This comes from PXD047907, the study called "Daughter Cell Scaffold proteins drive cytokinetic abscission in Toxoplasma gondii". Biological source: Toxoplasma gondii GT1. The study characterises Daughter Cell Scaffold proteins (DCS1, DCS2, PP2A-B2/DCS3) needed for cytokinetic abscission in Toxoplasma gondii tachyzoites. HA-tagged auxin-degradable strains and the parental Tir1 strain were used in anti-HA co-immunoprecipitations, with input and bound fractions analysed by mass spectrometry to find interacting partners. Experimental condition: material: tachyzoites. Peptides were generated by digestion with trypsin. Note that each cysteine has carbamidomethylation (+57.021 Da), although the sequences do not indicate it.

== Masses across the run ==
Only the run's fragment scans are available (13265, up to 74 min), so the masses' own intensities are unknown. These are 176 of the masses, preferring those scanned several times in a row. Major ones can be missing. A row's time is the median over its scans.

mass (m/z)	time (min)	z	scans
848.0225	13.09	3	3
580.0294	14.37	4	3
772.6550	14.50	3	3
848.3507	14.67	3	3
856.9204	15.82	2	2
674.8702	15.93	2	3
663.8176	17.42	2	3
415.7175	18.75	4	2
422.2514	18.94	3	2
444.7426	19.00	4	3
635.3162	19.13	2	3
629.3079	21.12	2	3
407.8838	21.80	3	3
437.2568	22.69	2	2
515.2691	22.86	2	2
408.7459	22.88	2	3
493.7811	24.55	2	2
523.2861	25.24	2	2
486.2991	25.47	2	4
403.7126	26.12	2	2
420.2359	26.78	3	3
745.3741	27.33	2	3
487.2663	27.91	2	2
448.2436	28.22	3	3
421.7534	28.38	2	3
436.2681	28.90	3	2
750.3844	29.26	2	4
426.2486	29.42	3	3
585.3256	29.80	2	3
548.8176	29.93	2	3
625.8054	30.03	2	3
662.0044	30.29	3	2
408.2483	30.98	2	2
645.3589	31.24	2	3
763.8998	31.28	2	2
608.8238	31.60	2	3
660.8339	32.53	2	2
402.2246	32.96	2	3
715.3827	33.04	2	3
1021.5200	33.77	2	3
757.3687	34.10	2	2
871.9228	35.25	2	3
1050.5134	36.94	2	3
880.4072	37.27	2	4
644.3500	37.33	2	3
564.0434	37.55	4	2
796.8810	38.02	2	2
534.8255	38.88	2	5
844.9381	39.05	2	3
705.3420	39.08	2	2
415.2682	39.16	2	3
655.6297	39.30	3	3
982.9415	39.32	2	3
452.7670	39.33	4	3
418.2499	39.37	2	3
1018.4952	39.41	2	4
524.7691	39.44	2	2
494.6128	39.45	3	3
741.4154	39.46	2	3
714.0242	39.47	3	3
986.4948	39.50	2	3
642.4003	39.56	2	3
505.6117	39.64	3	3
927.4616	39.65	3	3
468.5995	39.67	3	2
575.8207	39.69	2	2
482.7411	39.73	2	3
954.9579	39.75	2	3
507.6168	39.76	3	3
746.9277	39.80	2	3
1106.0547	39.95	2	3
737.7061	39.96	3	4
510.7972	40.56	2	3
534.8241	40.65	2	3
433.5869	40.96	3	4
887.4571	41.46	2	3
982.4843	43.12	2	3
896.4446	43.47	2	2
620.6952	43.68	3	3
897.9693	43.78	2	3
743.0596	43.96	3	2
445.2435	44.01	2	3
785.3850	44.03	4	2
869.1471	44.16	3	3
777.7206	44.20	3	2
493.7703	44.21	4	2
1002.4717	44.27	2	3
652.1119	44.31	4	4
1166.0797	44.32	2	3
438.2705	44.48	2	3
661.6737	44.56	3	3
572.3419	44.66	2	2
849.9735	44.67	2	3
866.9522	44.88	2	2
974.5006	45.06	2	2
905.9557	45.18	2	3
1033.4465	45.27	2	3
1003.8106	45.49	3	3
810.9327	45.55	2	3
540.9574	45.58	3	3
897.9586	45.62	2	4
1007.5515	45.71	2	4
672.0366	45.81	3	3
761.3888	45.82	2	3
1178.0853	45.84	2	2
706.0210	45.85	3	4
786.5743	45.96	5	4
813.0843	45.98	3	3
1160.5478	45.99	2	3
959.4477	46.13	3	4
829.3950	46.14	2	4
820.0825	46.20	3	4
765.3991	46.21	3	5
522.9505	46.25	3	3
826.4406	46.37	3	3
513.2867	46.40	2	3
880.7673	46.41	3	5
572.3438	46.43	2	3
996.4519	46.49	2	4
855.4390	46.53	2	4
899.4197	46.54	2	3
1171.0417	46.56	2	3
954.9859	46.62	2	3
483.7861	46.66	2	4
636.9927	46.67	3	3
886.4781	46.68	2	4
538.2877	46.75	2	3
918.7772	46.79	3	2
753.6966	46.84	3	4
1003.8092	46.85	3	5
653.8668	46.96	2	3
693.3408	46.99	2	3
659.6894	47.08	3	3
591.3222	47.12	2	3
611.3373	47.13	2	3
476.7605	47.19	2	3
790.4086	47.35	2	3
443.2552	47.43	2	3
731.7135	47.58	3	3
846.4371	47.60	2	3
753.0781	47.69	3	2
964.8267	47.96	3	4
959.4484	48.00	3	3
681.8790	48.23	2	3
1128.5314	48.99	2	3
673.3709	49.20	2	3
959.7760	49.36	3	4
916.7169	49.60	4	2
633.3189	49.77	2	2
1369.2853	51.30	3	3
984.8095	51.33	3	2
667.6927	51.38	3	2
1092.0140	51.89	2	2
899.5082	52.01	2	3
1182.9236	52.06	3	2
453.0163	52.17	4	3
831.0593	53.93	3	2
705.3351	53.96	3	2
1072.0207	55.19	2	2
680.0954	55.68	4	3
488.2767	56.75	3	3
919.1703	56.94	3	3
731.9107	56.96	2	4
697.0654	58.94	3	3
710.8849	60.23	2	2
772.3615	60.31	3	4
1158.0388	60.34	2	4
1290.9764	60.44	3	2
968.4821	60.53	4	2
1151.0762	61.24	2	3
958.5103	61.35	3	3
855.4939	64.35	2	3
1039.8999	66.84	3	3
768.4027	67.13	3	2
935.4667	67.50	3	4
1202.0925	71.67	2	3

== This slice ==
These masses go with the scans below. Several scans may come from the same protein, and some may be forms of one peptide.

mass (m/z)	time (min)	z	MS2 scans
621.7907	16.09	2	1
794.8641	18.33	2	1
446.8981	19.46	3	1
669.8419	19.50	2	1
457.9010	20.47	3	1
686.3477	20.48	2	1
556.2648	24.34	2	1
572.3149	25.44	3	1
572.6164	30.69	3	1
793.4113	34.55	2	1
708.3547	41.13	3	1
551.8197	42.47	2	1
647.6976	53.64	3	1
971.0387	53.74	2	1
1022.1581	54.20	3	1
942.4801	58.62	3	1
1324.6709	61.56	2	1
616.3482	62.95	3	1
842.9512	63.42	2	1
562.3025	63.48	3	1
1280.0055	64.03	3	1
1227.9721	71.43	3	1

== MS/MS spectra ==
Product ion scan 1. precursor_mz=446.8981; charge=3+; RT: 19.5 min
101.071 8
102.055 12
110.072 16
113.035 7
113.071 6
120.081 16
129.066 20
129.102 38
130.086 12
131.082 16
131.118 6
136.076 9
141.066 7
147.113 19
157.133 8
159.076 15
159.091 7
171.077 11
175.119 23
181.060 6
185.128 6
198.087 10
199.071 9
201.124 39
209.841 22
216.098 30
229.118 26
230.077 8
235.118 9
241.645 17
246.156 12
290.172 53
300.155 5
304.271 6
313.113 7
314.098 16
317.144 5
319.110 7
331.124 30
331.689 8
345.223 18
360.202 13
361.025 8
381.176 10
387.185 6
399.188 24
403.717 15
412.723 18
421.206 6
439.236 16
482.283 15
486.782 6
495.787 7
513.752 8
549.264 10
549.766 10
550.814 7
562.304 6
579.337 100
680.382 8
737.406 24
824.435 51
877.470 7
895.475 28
Assignment: TNDLASGTPHVAR, firm
Annotation: 175.119 = y1 +R, 246.156 = y2 +A, 345.223 = y3 +V, 482.283 = y4 +H, 241.645 = y4^2, 579.337 = y5 +P, 290.172 = y5^2, 680.382 = y6 +T, 737.406 = y7 +G, 824.435 = y8 +S, 412.723 = y8^2, 895.475 = y9 +A, 216.098 = b2 +TN, 331.124 = b3 +D, 331.689 = y6-H2O^2, 360.202 = y7-H2O^2, 403.717 = y8-H2O^2, 877.470 = y9-H2O, 439.236 = y9-H2O^2, 198.087 = b2-H2O, 199.071 = b2-NH3, 313.113 = b3-H2O, 314.098 = b3-NH3, 131.082 = int. AS-CO, 141.066 = int. AS-H2O, 157.133 = int. LA-CO, 159.076 = int. AS, 185.128 = int. LA, 201.124 = int. DL-CO, 229.118 = int. DL, 230.077 = int. ND, 235.118 = int. PH, 300.155 = int. DLA, 317.144 = int. ASGT, 387.185 = int. DLAS, 110.072 = immonium H

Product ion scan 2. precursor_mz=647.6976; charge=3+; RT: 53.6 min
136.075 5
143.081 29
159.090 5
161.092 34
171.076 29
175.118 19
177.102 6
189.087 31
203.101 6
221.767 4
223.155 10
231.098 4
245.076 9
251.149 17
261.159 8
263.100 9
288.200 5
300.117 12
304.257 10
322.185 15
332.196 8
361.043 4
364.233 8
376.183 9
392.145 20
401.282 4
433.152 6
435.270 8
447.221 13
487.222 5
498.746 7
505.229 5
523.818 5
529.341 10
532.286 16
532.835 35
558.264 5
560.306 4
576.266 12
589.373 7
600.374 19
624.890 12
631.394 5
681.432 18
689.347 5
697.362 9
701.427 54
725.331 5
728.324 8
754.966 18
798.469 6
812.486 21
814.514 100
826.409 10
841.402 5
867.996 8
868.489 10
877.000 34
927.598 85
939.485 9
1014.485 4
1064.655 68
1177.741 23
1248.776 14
Assignment: STEDFLALHILTAQLIR, firm
Annotation: 175.118 = y1 +R, 288.200 = y2 +I, 401.282 = y3 +L, 529.341 = y4 +Q, 600.374 = y5 +A, 701.427 = y6 +T, 814.514 = y7 +L, 927.598 = y8 +I, 1064.655 = y9 +H, 532.835 = y9^2, 1177.741 = y10 +L, 589.373 = y10^2, 1248.776 = y11 +A, 624.890 = y11^2, 681.432 = y12^2 +L, 754.966 = y13^2 +F, 812.486 = y14^2 +D, 877.000 = y15^2 +E, 189.087 = b2 +ST, 433.152 = b4 +ED, 1014.485 = b9, 523.818 = y9-H2O^2, 867.996 = y15-H2O^2, 868.489 = y15-NH3^2, 171.076 = b2-H2O, 300.117 = b3-H2O, 498.746 = b9-H2O^2, 161.092 = a2, 203.101 = int. TE-CO, 223.155 = int. LH-CO, 231.098 = int. TE, 245.076 = int. ED, 251.149 = int. LH, 261.159 = int. FL, 263.100 = int. DF, 322.185 = int. ALH, 332.196 = int. FLA, 364.233 = int. LHI, 376.183 = int. DFL, 392.145 = int. EDF, 435.270 = int. LALH, 447.221 = int. DFLA, 505.229 = int. EDFL

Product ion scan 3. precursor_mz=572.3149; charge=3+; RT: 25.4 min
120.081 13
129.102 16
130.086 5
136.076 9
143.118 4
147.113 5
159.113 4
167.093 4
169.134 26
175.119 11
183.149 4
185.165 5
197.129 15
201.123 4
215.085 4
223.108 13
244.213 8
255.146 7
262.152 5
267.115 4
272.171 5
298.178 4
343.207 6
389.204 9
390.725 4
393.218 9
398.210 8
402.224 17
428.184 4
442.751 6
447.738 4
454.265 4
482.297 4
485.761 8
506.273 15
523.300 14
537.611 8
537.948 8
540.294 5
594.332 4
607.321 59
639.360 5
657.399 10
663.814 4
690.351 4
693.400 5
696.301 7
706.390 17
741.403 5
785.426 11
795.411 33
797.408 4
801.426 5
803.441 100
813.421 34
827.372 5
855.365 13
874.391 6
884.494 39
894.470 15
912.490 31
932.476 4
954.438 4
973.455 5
Assignment: VGTRGPASSVPVTYAPR, firm
Annotation: 175.119 = y1 +R, 272.171 = y2 +P, 343.207 = y3 +A, 506.273 = y4 +Y, 607.321 = y5 +T, 706.390 = y6 +V, 803.441 = y7 +P, 402.224 = y7^2, 639.360 = b7, 813.421 = b9 +SS, 912.490 = b10 +V, 255.146 = y2-NH3, 785.426 = y7-H2O, 393.218 = y7-H2O^2, 884.494 = y8-H2O, 442.751 = y8-H2O^2, 795.411 = b9-H2O, 398.210 = b9-H2O^2, 447.738 = b10-H2O^2, 129.102 = a2, 169.134 = int. VP-CO, 197.129 = int. VP, 201.123 = int. VT, 298.178 = int. PVT, 136.076 = immonium Y

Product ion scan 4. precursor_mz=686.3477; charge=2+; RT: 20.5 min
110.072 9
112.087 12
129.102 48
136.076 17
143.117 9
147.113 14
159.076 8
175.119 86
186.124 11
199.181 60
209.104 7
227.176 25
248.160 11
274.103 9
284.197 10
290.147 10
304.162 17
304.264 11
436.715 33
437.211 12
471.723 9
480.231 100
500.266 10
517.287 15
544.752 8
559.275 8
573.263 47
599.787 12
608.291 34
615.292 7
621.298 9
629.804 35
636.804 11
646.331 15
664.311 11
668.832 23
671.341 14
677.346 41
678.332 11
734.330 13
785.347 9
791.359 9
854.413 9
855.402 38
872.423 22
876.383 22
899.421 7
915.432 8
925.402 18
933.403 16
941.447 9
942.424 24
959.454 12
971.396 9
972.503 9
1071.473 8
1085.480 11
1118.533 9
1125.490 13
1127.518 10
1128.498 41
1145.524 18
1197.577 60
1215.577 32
Assignment: LLGESPEEARDR, firm
Annotation: 175.119 = y1 +R, 290.147 = y2 +D, 517.287 = y4 +AR, 646.331 = y5 +E, 872.423 = y7 +PE, 436.715 = y7^2, 959.454 = y8 +S, 480.231 = y8^2, 544.752 = y9^2 +E, 1145.524 = y10 +G, 573.263 = y10^2, 629.804 = y11^2 +L, 227.176 = b2 +LL, 284.197 = b3 +G, 1197.577 = b11, 854.413 = y7-H2O, 941.447 = y8-H2O, 942.424 = y8-NH3, 471.723 = y8-NH3^2, 1071.473 = y9-NH3, 1127.518 = y10-H2O, 1128.498 = y10-NH3, 621.298 = y11-NH3^2, 199.181 = a2, 677.346 = prec-H2O^2, 274.103 = int. GES, 112.087 = immonium R-NH3

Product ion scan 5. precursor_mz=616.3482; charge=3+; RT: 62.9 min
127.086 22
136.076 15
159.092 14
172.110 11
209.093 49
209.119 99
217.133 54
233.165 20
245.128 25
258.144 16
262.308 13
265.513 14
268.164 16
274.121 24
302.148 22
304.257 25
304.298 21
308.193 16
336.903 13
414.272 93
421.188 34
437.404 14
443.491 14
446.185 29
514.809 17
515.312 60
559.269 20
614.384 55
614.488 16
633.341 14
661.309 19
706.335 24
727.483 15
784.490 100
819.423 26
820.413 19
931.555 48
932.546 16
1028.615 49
Assignment: VWCLFLPFGLVTPGIK, firm
Annotation: 414.272 = y4, 515.312 = y5 +T, 614.384 = y6 +V, 727.483 = y7 +L, 784.490 = y8 +G, 931.555 = y9 +F, 1028.615 = y10 +P, 514.809 = y10^2, 446.185 = b3 +VWC, 559.269 = b4 +L, 706.335 = b5 +F, 819.423 = b6 +L, 217.133 = int. PF-CO, 245.128 = int. PF, 268.164 = int. PGI, 274.121 = int. CL, 302.148 = int. PFG, 421.188 = int. CLF, 159.092 = immonium W

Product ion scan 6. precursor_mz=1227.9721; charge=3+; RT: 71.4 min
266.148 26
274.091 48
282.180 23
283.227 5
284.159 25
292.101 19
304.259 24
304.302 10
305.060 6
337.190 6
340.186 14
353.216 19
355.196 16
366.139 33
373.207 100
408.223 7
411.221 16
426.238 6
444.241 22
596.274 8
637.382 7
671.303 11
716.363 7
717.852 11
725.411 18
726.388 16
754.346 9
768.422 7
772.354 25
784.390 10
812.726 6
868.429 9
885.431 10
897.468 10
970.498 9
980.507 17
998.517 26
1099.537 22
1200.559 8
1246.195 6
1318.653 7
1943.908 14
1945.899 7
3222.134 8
Assignment: LLPLEAMETPEFLQLQNEISSSLSTGQPIAAPSVA, tentative
Annotation: 373.207 = y4, 444.241 = y5 +A, 725.411 = y8 +PIA, 637.382 = b6, 768.422 = b7 +M, 897.468 = b8 +E, 998.517 = b9 +T, 355.196 = y4-H2O, 426.238 = y5-H2O, 980.507 = b9-H2O, 266.148 = int. PSV-H2O, 282.180 = int. PIA, 284.159 = int. PSV, 340.186 = int. PLE, 353.216 = int. PIAA, 411.221 = int. PLEA, 671.303 = int. PLEAME

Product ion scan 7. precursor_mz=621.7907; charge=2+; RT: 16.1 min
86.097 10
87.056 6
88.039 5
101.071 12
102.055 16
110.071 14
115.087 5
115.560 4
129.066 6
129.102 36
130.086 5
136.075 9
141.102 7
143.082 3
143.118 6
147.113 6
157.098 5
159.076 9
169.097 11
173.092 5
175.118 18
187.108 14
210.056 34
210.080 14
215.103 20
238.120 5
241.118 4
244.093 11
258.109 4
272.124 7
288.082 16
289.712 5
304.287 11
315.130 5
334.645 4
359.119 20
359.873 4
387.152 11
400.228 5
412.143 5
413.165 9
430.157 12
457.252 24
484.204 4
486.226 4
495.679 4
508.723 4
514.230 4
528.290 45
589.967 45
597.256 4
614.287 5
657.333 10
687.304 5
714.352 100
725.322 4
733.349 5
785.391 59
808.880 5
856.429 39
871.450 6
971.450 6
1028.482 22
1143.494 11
Assignment: VDGDAAGEAGGPAR, firm
Annotation: 175.118 = y1 +R, 400.228 = y4 +GPA, 457.252 = y5 +G, 528.290 = y6 +A, 657.333 = y7 +E, 714.352 = y8 +G, 785.391 = y9 +A, 856.429 = y10 +A, 971.450 = y11 +D, 486.226 = y11^2, 1028.482 = y12 +G, 1143.494 = y13 +D, 215.103 = b2 +VD, 272.124 = b3 +G, 387.152 = b4 +D, 187.108 = a2, 101.071 = int. AG-CO, 115.087 = int. AA-CO, 129.066 = int. AG, 141.102 = int. PA-CO, 143.082 = int. AA, 169.097 = int. PA, 244.093 = int. GDA, 258.109 = int. DAA, 288.082 = int. DGD, 315.130 = int. GDAA, 359.119 = int. DGDA, 88.039 = immonium D, 102.055 = immonium E

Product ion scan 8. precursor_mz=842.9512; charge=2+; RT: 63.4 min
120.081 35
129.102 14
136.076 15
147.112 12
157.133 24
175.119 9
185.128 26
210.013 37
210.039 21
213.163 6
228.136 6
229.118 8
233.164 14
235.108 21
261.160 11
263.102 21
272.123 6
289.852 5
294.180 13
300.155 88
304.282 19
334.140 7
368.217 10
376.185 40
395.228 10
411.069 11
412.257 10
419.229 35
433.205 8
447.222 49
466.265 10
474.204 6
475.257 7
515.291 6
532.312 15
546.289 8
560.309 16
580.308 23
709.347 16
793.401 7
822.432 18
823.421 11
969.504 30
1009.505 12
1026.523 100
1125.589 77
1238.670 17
Assignment: ALDFIVGFLENATFK, firm
Annotation: 147.112 = y1 +K, 294.180 = y2 +F, 395.228 = y3 +T, 466.265 = y4 +A, 580.308 = y5 +N, 709.347 = y6 +E, 822.432 = y7 +L, 969.504 = y8 +F, 1026.523 = y9 +G, 1125.589 = y10 +V, 1238.670 = y11 +I, 185.128 = b2 +AL, 300.155 = b3 +D, 447.222 = b4 +F, 560.309 = b5 +I, 129.102 = y1-H2O, 1009.505 = y9-NH3, 157.133 = a2, 419.229 = a4, 532.312 = a5, 229.118 = int. LD, 233.164 = int. FI-CO, 235.108 = int. DF-CO, 261.160 = int. FI, 263.102 = int. DF, 376.185 = int. LDF, 475.257 = int. DFIV, 120.081 = immonium F

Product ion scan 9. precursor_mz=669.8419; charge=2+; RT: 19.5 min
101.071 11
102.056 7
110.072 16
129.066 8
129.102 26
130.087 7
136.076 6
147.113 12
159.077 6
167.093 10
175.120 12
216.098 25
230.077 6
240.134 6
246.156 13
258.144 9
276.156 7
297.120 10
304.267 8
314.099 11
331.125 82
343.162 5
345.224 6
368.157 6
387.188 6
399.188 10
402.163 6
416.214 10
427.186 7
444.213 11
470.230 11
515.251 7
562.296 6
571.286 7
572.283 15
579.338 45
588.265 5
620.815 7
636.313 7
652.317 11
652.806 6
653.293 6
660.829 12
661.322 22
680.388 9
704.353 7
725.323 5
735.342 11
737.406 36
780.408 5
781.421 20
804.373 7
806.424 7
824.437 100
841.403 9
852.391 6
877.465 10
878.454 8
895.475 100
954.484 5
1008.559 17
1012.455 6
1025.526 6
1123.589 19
The same neutral mass as scan 1, at another charge and at about the same time. Recurring here: scan 1's y1, y2, y3, y5, y6, y7, y8 and y9.
Assignment: TNDLASGTPHVAR, firm
Annotation: 175.120 = y1 +R, 246.156 = y2 +A, 345.224 = y3 +V, 579.338 = y5 +PH, 680.388 = y6 +T, 737.406 = y7 +G, 824.437 = y8 +S, 895.475 = y9 +A, 1008.559 = y10 +L, 1123.589 = y11 +D, 562.296 = y11^2, 216.098 = b2 +TN, 331.125 = b3 +D, 444.213 = b4 +L, 515.251 = b5 +A, 806.424 = y8-H2O, 877.465 = y9-H2O, 878.454 = y9-NH3, 314.099 = b3-NH3, 427.186 = b4-NH3, 416.214 = a4, 159.077 = int. AS, 230.077 = int. ND, 343.162 = int. NDL, 387.188 = int. DLAS, 110.072 = immonium H

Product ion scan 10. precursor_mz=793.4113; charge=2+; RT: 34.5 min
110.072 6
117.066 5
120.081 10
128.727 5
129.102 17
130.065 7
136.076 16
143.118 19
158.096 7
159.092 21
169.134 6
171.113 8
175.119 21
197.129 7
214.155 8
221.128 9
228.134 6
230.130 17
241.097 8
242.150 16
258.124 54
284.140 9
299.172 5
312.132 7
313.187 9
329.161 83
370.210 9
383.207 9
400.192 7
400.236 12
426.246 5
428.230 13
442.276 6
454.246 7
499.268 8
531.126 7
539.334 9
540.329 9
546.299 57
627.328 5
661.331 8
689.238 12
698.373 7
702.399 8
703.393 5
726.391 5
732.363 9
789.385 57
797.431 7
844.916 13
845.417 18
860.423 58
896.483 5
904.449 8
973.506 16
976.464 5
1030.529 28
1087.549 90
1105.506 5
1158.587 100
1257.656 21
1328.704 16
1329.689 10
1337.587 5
Assignment: WAAVAGGLAGADGQSVR, firm
Annotation: 175.119 = y1 +R, 546.299 = y5, 661.331 = y6 +D, 732.363 = y7 +A, 789.385 = y8 +G, 860.423 = y9 +A, 973.506 = y10 +L, 1030.529 = y11 +G, 1087.549 = y12 +G, 1158.587 = y13 +A, 1257.656 = y14 +V, 1328.704 = y15 +A, 258.124 = b2 +WA, 329.161 = b3 +A, 428.230 = b4 +V, 499.268 = b5 +A, 726.391 = b8 +GGL, 797.431 = b9 +A, 230.130 = a2, 400.236 = a4, 143.118 = int. AV-CO, 171.113 = int. AV, 228.134 = int. VAG, 242.150 = int. AAV, 299.172 = int. AVAG, 313.187 = int. AAVA, 159.092 = immonium W

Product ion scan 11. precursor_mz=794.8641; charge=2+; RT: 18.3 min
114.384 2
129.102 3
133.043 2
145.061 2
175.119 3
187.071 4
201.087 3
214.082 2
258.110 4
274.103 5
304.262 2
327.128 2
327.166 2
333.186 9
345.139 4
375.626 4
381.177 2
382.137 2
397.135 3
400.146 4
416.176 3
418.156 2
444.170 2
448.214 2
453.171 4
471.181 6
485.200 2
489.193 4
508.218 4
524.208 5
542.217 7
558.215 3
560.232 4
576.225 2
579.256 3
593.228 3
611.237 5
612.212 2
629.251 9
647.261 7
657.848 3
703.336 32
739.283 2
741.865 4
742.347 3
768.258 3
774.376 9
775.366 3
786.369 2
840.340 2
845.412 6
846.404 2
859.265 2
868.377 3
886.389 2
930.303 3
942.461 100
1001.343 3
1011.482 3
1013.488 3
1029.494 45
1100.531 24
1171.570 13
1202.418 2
Assignment: GSSGEAASPAAPSADASR, firm
Annotation: 175.119 = y1 +R, 333.186 = y3 +AS, 448.214 = y4 +D, 703.336 = y7 +PSA, 774.376 = y8 +A, 845.412 = y9 +A, 942.461 = y10 +P, 1029.494 = y11 +S, 1100.531 = y12 +A, 1171.570 = y13 +A, 145.061 = b2 +GS, 418.156 = b5 +SGE, 489.193 = b6 +A, 560.232 = b7 +A, 647.261 = b8 +S, 886.389 = b11 +PAA, 1011.482 = y11-H2O, 214.082 = b3-H2O, 400.146 = b5-H2O, 471.181 = b6-H2O, 542.217 = b7-H2O, 629.251 = b8-H2O, 868.377 = b11-H2O, 187.071 = int. GE, 201.087 = int. EA, 258.110 = int. GEA, 274.103 = int. SGE, 327.166 = int. AASP, 345.139 = int. SGEA

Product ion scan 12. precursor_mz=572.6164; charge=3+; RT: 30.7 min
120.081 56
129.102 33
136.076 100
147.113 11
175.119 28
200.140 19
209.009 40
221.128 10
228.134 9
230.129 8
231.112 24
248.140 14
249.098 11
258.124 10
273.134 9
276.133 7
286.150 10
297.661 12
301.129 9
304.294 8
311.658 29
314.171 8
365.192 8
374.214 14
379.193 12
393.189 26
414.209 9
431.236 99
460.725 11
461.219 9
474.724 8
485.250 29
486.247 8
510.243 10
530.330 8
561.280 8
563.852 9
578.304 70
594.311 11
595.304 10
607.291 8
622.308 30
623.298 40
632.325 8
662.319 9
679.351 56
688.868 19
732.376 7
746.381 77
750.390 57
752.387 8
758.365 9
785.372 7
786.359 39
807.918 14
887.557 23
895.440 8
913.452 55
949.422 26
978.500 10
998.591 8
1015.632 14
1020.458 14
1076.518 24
Assignment: QFVQHYYATFGAQR, firm
Annotation: 175.119 = y1 +R, 374.214 = y3 +AQ, 431.236 = y4 +G, 578.304 = y5 +F, 679.351 = y6 +T, 750.390 = y7 +A, 913.452 = y8 +Y, 1076.518 = y9 +Y, 607.291 = y10^2 +H, 276.133 = b2 +QF, 286.150 = y2-NH3, 414.209 = y4-NH3, 561.280 = y5-NH3, 662.319 = y6-NH3, 732.376 = y7-H2O, 895.440 = y8-H2O, 258.124 = b2-H2O, 485.250 = b4-H2O, 622.308 = b5-H2O, 623.298 = b5-NH3, 311.658 = b5-H2O^2, 785.372 = b6-H2O, 786.359 = b6-NH3, 393.189 = b6-H2O^2, 949.422 = b7-NH3, 474.724 = b7-H2O^2, 1020.458 = b8-NH3, 510.243 = b8-H2O^2, 248.140 = a2, 200.140 = int. VQ-CO, 228.134 = int. VQ, 273.134 = int. HY-CO, 301.129 = int. HY, 365.192 = int. VQH, 120.081 = immonium F, 136.076 = immonium Y

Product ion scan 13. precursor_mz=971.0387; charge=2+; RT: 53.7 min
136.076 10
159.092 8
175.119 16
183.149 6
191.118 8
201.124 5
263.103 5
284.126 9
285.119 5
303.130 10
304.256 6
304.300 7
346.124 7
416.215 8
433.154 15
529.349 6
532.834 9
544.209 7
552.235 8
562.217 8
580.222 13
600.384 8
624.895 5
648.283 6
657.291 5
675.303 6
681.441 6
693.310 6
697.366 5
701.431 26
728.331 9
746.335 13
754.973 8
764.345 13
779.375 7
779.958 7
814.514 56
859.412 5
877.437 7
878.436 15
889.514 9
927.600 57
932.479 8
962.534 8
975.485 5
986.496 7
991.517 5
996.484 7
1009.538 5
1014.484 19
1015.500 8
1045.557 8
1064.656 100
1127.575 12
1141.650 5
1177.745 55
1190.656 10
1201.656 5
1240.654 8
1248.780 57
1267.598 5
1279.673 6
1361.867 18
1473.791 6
The same neutral mass as scan 2, in a different charge state and at about the same time. Recurring here: that scan's y8, y9, y9^2, y10, y11, y11^2, y12^2 and y13^2.
Assignment: STEDFLALHILTAQLIR, firm
Annotation: 175.119 = y1 +R, 529.349 = y4 +QLI, 600.384 = y5 +A, 701.431 = y6 +T, 814.514 = y7 +L, 927.600 = y8 +I, 1064.656 = y9 +H, 532.834 = y9^2, 1177.745 = y10 +L, 1248.780 = y11 +A, 624.895 = y11^2, 1361.867 = y12 +L, 681.441 = y12^2, 754.973 = y13^2 +F, 433.154 = b4, 580.222 = b5 +F, 693.310 = b6 +L, 764.345 = b7 +A, 877.437 = b8 +L, 1014.484 = b9 +H, 1127.575 = b10 +I, 1240.654 = b11 +L, 562.217 = b5-H2O, 675.303 = b6-H2O, 746.335 = b7-H2O, 859.412 = b8-H2O, 996.484 = b9-H2O, 552.235 = a5, 986.496 = a9, 962.534 = prec-NH3^2, 263.103 = int. DF, 346.124 = int. TED

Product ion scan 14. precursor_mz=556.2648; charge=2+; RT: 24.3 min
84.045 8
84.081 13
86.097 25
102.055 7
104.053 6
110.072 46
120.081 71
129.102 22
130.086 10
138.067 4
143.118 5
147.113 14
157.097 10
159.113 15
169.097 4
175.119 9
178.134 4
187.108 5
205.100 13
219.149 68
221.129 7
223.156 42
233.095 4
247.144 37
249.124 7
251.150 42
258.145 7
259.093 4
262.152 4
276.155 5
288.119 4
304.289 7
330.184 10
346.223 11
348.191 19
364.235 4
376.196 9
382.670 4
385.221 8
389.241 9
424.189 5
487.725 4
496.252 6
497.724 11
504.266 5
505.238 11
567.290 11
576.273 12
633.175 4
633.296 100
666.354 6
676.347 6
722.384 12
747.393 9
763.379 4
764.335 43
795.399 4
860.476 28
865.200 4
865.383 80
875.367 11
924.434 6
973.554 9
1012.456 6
Assignment: VFTMGAENSR, firm
Annotation: 175.119 = y1 +R, 262.152 = y2 +S, 376.196 = y3 +N, 505.238 = y4 +E, 576.273 = y5 +A, 633.296 = y6 +G, 764.335 = y7 +M, 382.670 = y7^2, 865.383 = y8 +T, 1012.456 = y9 +F, 247.144 = b2 +VF, 348.191 = b3 +T, 424.189 = y8-H2O^2, 497.724 = y9-H2O^2, 330.184 = b3-H2O, 219.149 = a2, 205.100 = int. TM-CO, 221.129 = int. FT-CO, 233.095 = int. TM, 249.124 = int. FT, 84.045 = immonium E-H2O, 102.055 = immonium E, 104.053 = immonium M, 120.081 = immonium F
Another precursor seems to contribute: HLLATADLEK (2+, m/z 555.81): 147.113 = y1, 251.150 = b2, 276.155 = y2, 364.235 = b3, 389.241 = y3, 504.266 = y4, 676.347 = y6, 722.384 = b7, 747.393 = y7, 860.476 = y8, 973.554 = y9

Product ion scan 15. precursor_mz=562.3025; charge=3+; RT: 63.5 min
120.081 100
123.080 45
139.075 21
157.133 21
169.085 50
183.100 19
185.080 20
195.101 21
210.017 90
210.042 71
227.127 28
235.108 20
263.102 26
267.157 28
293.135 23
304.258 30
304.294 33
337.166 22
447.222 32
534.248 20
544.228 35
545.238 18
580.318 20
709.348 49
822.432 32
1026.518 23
Same neutral mass as scan 8, at another charge and at about the same time. The peaks in common include scan 8's b4, y6, y7 and y9.
Assignment: ALDFIVGFLENATFK, good
Annotation: 709.348 = y6, 822.432 = y7 +L, 1026.518 = y9 +GF, 447.222 = b4, 157.133 = a2, 120.081 = immonium F

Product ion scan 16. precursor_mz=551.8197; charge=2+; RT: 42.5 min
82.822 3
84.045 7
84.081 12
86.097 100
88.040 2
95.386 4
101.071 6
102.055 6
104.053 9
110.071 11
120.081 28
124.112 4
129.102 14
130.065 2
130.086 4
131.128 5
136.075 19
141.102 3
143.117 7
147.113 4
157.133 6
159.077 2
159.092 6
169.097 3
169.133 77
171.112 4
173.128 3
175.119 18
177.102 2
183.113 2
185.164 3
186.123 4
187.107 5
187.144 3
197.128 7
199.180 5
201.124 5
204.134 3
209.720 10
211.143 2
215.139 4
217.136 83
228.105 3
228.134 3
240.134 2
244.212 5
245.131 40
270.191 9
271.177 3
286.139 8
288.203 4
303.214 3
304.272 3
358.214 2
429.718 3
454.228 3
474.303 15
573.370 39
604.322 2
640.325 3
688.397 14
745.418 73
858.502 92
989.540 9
Assignment: LMLGDVSVLR, firm
Annotation: 175.119 = y1 +R, 288.203 = y2 +L, 474.303 = y4 +SV, 573.370 = y5 +V, 688.397 = y6 +D, 745.418 = y7 +G, 858.502 = y8 +L, 989.540 = y9 +M, 245.131 = b2 +LM, 358.214 = b3 +L, 270.191 = y2-H2O, 271.177 = y2-NH3, 217.136 = a2, 143.117 = int. LG-CO, 169.097 = int. VS-H2O, 171.112 = int. LG, 187.107 = int. VS, 286.139 = int. LGD, 86.097 = immonium L/I, 88.040 = immonium D, 104.053 = immonium M

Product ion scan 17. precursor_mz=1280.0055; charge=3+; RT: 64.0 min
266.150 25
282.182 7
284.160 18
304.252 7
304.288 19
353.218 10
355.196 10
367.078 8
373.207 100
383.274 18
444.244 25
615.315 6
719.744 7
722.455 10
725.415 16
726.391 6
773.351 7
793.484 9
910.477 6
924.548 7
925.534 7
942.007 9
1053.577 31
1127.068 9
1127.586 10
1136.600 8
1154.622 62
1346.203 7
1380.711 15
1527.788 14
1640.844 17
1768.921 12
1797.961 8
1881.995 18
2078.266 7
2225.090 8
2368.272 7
Assignment: RLLPLEAMETPEFLQLQNEISSSLSTGQPIAAPSVA, good
Annotation: 373.207 = y4, 444.244 = y5 +A, 725.415 = y8 +PIA, 910.477 = y10 +GQ, 383.274 = b3 +RLL, 722.455 = b6 +PLE, 793.484 = b7 +A, 924.548 = b8 +M, 1053.577 = b9 +E, 1154.622 = b10 +T, 1380.711 = b12 +PE, 1527.788 = b13 +F, 1640.844 = b14 +L, 1768.921 = b15 +Q, 1881.995 = b16 +L, 1127.068 = b19^2 +QNE, 355.196 = y4-H2O, 353.218 = b6-NH3^2, 1136.600 = b10-H2O, 266.150 = int. PSV-H2O, 282.182 = int. PIA, 284.160 = int. PSV, 615.315 = int. PEFLQ

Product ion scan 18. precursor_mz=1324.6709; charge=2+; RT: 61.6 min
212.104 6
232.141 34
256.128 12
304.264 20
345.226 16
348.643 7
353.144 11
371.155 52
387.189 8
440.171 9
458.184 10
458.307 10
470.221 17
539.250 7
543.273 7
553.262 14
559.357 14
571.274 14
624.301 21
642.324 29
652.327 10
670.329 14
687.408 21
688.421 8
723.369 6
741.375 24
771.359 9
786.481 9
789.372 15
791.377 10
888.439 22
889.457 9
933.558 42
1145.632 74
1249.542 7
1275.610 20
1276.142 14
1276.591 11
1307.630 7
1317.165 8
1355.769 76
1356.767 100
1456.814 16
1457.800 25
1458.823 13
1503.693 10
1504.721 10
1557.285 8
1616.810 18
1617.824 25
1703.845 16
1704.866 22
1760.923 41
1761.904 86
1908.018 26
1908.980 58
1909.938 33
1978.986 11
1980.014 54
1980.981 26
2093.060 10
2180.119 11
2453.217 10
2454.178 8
Assignment: VPGTDSLAFGSCTPLPDFVQTLIGR, firm
Annotation: 232.141 = y2 +GR, 345.226 = y3 +I, 458.307 = y4 +L, 559.357 = y5 +T, 687.408 = y6 +Q, 786.481 = y7 +V, 933.558 = y8 +F, 1145.632 = y10 +PD, 1355.769 = y12 +PL, 1456.814 = y13 +T, 1703.845 = y15 +SC, 1760.923 = y16 +G, 1978.986 = y18 +AF, 470.221 = b5, 670.329 = b7 +SL, 741.375 = b8 +A, 888.439 = b9 +F, 1503.693 = b15, 539.250 = b6-H2O, 652.327 = b7-H2O, 723.369 = b8-H2O, 256.128 = int. PGT, 371.155 = int. PGTD, 387.189 = int. DSLA, 458.184 = int. PGTDS, 571.274 = int. PGTDSL, 1356.767 = y12 isotope

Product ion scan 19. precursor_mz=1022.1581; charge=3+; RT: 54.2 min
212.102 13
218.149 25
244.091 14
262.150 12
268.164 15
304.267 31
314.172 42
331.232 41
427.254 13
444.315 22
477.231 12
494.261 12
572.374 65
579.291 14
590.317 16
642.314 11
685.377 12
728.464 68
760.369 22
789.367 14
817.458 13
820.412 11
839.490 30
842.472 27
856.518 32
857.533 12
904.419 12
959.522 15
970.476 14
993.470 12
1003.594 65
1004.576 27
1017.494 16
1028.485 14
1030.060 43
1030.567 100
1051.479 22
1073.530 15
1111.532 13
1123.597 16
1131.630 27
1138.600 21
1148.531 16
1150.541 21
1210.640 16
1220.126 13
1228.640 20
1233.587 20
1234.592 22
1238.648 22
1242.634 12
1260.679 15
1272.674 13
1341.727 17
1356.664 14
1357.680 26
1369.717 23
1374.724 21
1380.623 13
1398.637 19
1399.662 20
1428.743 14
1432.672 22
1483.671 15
Assignment: LAELYTEQSMMTYENEQFQGVGAILAK, firm
Annotation: 218.149 = y2 +AK, 331.232 = y3 +L, 444.315 = y4 +I, 572.374 = y6 +GA, 728.464 = y8 +GV, 856.518 = y9 +Q, 1003.594 = y10 +F, 1131.630 = y11 +Q, 1260.679 = y12 +E, 1374.724 = y13 +N, 314.172 = b3 +LAE, 427.254 = b4 +L, 590.317 = b5 +Y, 820.412 = b7 +TE, 1398.637 = b12, 839.490 = y9-NH3, 1017.494 = b9-H2O, 1148.531 = b10-H2O, 1380.623 = b12-H2O, 477.231 = int. AELY

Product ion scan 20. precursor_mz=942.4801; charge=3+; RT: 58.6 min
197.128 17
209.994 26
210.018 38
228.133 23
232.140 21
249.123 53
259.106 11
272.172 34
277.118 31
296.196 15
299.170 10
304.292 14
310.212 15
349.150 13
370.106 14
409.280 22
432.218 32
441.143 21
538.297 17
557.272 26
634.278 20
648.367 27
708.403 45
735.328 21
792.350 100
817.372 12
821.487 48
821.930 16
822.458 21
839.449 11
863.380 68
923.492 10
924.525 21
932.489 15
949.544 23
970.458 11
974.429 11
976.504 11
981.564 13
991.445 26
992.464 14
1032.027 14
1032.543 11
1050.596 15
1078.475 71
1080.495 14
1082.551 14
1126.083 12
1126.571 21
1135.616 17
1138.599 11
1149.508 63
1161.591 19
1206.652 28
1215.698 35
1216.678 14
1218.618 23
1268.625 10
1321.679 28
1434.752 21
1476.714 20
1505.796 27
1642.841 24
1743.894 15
Assignment: EFLNASTATFTHALDAWQLGLSIYR, firm
Annotation: 538.297 = y4, 708.403 = y6 +GL, 821.487 = y7 +L, 949.544 = y8 +Q, 1135.616 = y9 +W, 1206.652 = y10 +A, 1321.679 = y11 +D, 1434.752 = y12 +L, 1505.796 = y13 +A, 1642.841 = y14 +H, 821.930 = y14^2, 1743.894 = y15 +T, 1032.027 = y18^2 +ATF, 1082.551 = y19^2 +T, 1126.083 = y20^2 +S, 1161.591 = y21^2 +A, 1218.618 = y22^2 +N, 277.118 = b2 +EF, 259.106 = b2-H2O, 557.272 = b5-H2O, 817.372 = b8-NH3, 249.123 = a2, 299.170 = int. LNA

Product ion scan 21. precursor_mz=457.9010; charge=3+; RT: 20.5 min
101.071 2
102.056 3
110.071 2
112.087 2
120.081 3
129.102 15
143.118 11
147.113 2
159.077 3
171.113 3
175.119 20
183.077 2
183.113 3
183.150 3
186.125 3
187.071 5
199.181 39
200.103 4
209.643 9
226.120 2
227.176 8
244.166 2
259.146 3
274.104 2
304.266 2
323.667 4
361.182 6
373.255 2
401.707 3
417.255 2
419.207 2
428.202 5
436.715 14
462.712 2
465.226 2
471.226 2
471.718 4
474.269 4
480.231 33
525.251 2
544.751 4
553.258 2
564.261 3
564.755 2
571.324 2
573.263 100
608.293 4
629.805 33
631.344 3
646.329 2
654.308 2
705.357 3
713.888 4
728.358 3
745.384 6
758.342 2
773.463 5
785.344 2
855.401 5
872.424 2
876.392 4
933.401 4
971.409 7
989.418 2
Same neutral mass as scan 4, in a different charge state and at about the same time. Shared peaks include that scan's y1, y5, y7, y7^2, y8^2, y9^2, y10^2 and y11^2.
Assignment: LLGESPEEARDR, firm
Annotation: 175.119 = y1 +R, 259.146 = y4^2 +ARD, 646.329 = y5 +E, 323.667 = y5^2, 872.424 = y7 +PE, 436.715 = y7^2, 480.231 = y8^2 +S, 544.751 = y9^2 +E, 573.263 = y10^2 +G, 629.805 = y11^2 +L, 227.176 = b2 +LL, 758.342 = y6-NH3, 428.202 = y7-NH3^2, 471.226 = y8-H2O^2, 471.718 = y8-NH3^2, 564.261 = y10-H2O^2, 564.755 = y10-NH3^2, 199.181 = a2, 143.118 = int. LG-CO, 159.077 = int. GE-CO, 171.113 = int. LG, 187.071 = int. GE, 274.104 = int. GES, 102.056 = immonium E, 112.087 = immonium R-NH3

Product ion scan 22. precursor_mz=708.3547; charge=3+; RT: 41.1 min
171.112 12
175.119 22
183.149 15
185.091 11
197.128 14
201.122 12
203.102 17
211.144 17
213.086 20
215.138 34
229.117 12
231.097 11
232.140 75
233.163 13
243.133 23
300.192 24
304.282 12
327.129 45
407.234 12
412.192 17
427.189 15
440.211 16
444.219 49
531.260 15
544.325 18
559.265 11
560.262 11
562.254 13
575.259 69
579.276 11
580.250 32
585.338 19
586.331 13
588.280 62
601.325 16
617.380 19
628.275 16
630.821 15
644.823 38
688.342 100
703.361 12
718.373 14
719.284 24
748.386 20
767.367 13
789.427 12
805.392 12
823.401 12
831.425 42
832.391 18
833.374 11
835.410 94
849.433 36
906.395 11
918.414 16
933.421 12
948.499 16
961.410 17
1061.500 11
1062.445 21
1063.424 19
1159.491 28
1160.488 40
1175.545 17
Assignment: GLVHGHFTPDNLFIMPDGR, firm
Annotation: 175.119 = y1 +R, 232.140 = y2 +G, 444.219 = y4 +PD, 575.259 = y5 +M, 688.342 = y6 +I, 835.410 = y7 +F, 948.499 = y8 +L, 171.112 = b2 +GL, 748.386 = b7, 849.433 = b8 +T, 531.260 = b10^2 +PD, 1175.545 = b11 +N, 588.280 = b11^2, 644.823 = b12^2 +L, 427.189 = y4-NH3, 831.425 = b8-H2O, 579.276 = b11-H2O^2, 185.091 = int. PD-CO, 213.086 = int. PD, 327.129 = int. PDN, 440.211 = int. PDNL

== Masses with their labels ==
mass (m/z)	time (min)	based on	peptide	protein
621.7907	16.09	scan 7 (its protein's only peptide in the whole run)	VDGDAAGEAGGPAR	Rhoptry kinase family protein ROP25 (S7UUP9) (rests on one peptide)
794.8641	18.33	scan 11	GSSGEAASPAAPSADASR	Not1 N-terminal domain, CCR4-Not complex component protein (S7WJD8)
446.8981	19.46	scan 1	TNDLASGTPHVAR	Rhoptry protein ROP5 (A0A125YX85)
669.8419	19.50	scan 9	TNDLASGTPHVAR	Rhoptry protein ROP5 (A0A125YX85)
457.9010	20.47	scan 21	LLGESPEEARDR	Rhoptry protein ROP5 (A0A125YX85)
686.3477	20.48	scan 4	LLGESPEEARDR	Rhoptry protein ROP5 (A0A125YX85)
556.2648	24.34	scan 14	VFTMGAENSR	Rhoptry protein ROP5 (A0A125YX85)
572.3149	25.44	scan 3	VGTRGPASSVPVTYAPR	Rhoptry protein ROP5 (A0A125YX85)
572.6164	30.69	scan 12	QFVQHYYATFGAQR	Nuclear transport factor 2 (A0A125YLB6)
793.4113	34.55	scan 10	WAAVAGGLAGADGQSVR	Not1 N-terminal domain, CCR4-Not complex component protein (S7WJD8)
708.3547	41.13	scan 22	GLVHGHFTPDNLFIMPDGR	Rhoptry protein ROP5 (A0A125YX85)
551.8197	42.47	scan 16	LMLGDVSVLR	Rhoptry protein ROP5 (A0A125YX85)
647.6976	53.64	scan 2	STEDFLALHILTAQLIR	Rhoptry protein ROP5 (A0A125YX85)
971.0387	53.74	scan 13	STEDFLALHILTAQLIR	Rhoptry protein ROP5 (A0A125YX85)
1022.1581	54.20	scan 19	LAELYTEQSMMTYENEQFQGVGAILAK	Nuclear transport factor 2 (A0A125YLB6)
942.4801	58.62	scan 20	EFLNASTATFTHALDAWQLGLSIYR	Rhoptry protein ROP5 (A0A125YX85)
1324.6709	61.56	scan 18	VPGTDSLAFGSCTPLPDFVQTLIGR	Rhoptry protein ROP5 (A0A125YX85)
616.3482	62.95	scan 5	VWCLFLPFGLVTPGIK	Rhoptry protein ROP5 (A0A125YX85)
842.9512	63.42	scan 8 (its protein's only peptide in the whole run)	ALDFIVGFLENATFK	Glycolipid transfer protein GLTP (A0A125YWQ0) (rests on one peptide)
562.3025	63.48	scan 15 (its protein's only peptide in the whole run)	ALDFIVGFLENATFK	Glycolipid transfer protein GLTP (A0A125YWQ0) (rests on one peptide)
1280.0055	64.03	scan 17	RLLPLEAMETPEFLQLQNEISSSLSTGQPIAAPSVA	Rhoptry protein ROP5 (A0A125YX85)
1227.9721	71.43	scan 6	LLPLEAMETPEFLQLQNEISSSLSTGQPIAAPSVA (uncertain)	Rhoptry protein ROP5 (A0A125YX85), if the peptide is right

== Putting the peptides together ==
- Scans 1, 2, 3, 4, 5, 9, 13, 14, 16, 17, 18, 20, 21 and 22: 11 peptides of Rhoptry protein ROP5 (TGGT1_308090, A0A125YX85). These scans cover residues 34-46, 264-273, 289-300, 359-375, 384-412, 414-471, 481-505 and 514-549 of its 549 residues. Scan 6 may belong here too.
- Scans 10 and 11: 2 peptides of Not1 N-terminal domain, CCR4-Not complex component protein (TGGT1_233020, S7WJD8). These scans cover residues 386-403 and 457-473 of its 778 residues.
- Scans 12 and 19: 2 peptides of Nuclear transport factor 2 (TGGT1_233350, A0A125YLB6). These scans cover residues 14-27 and 30-56 of its 125 residues.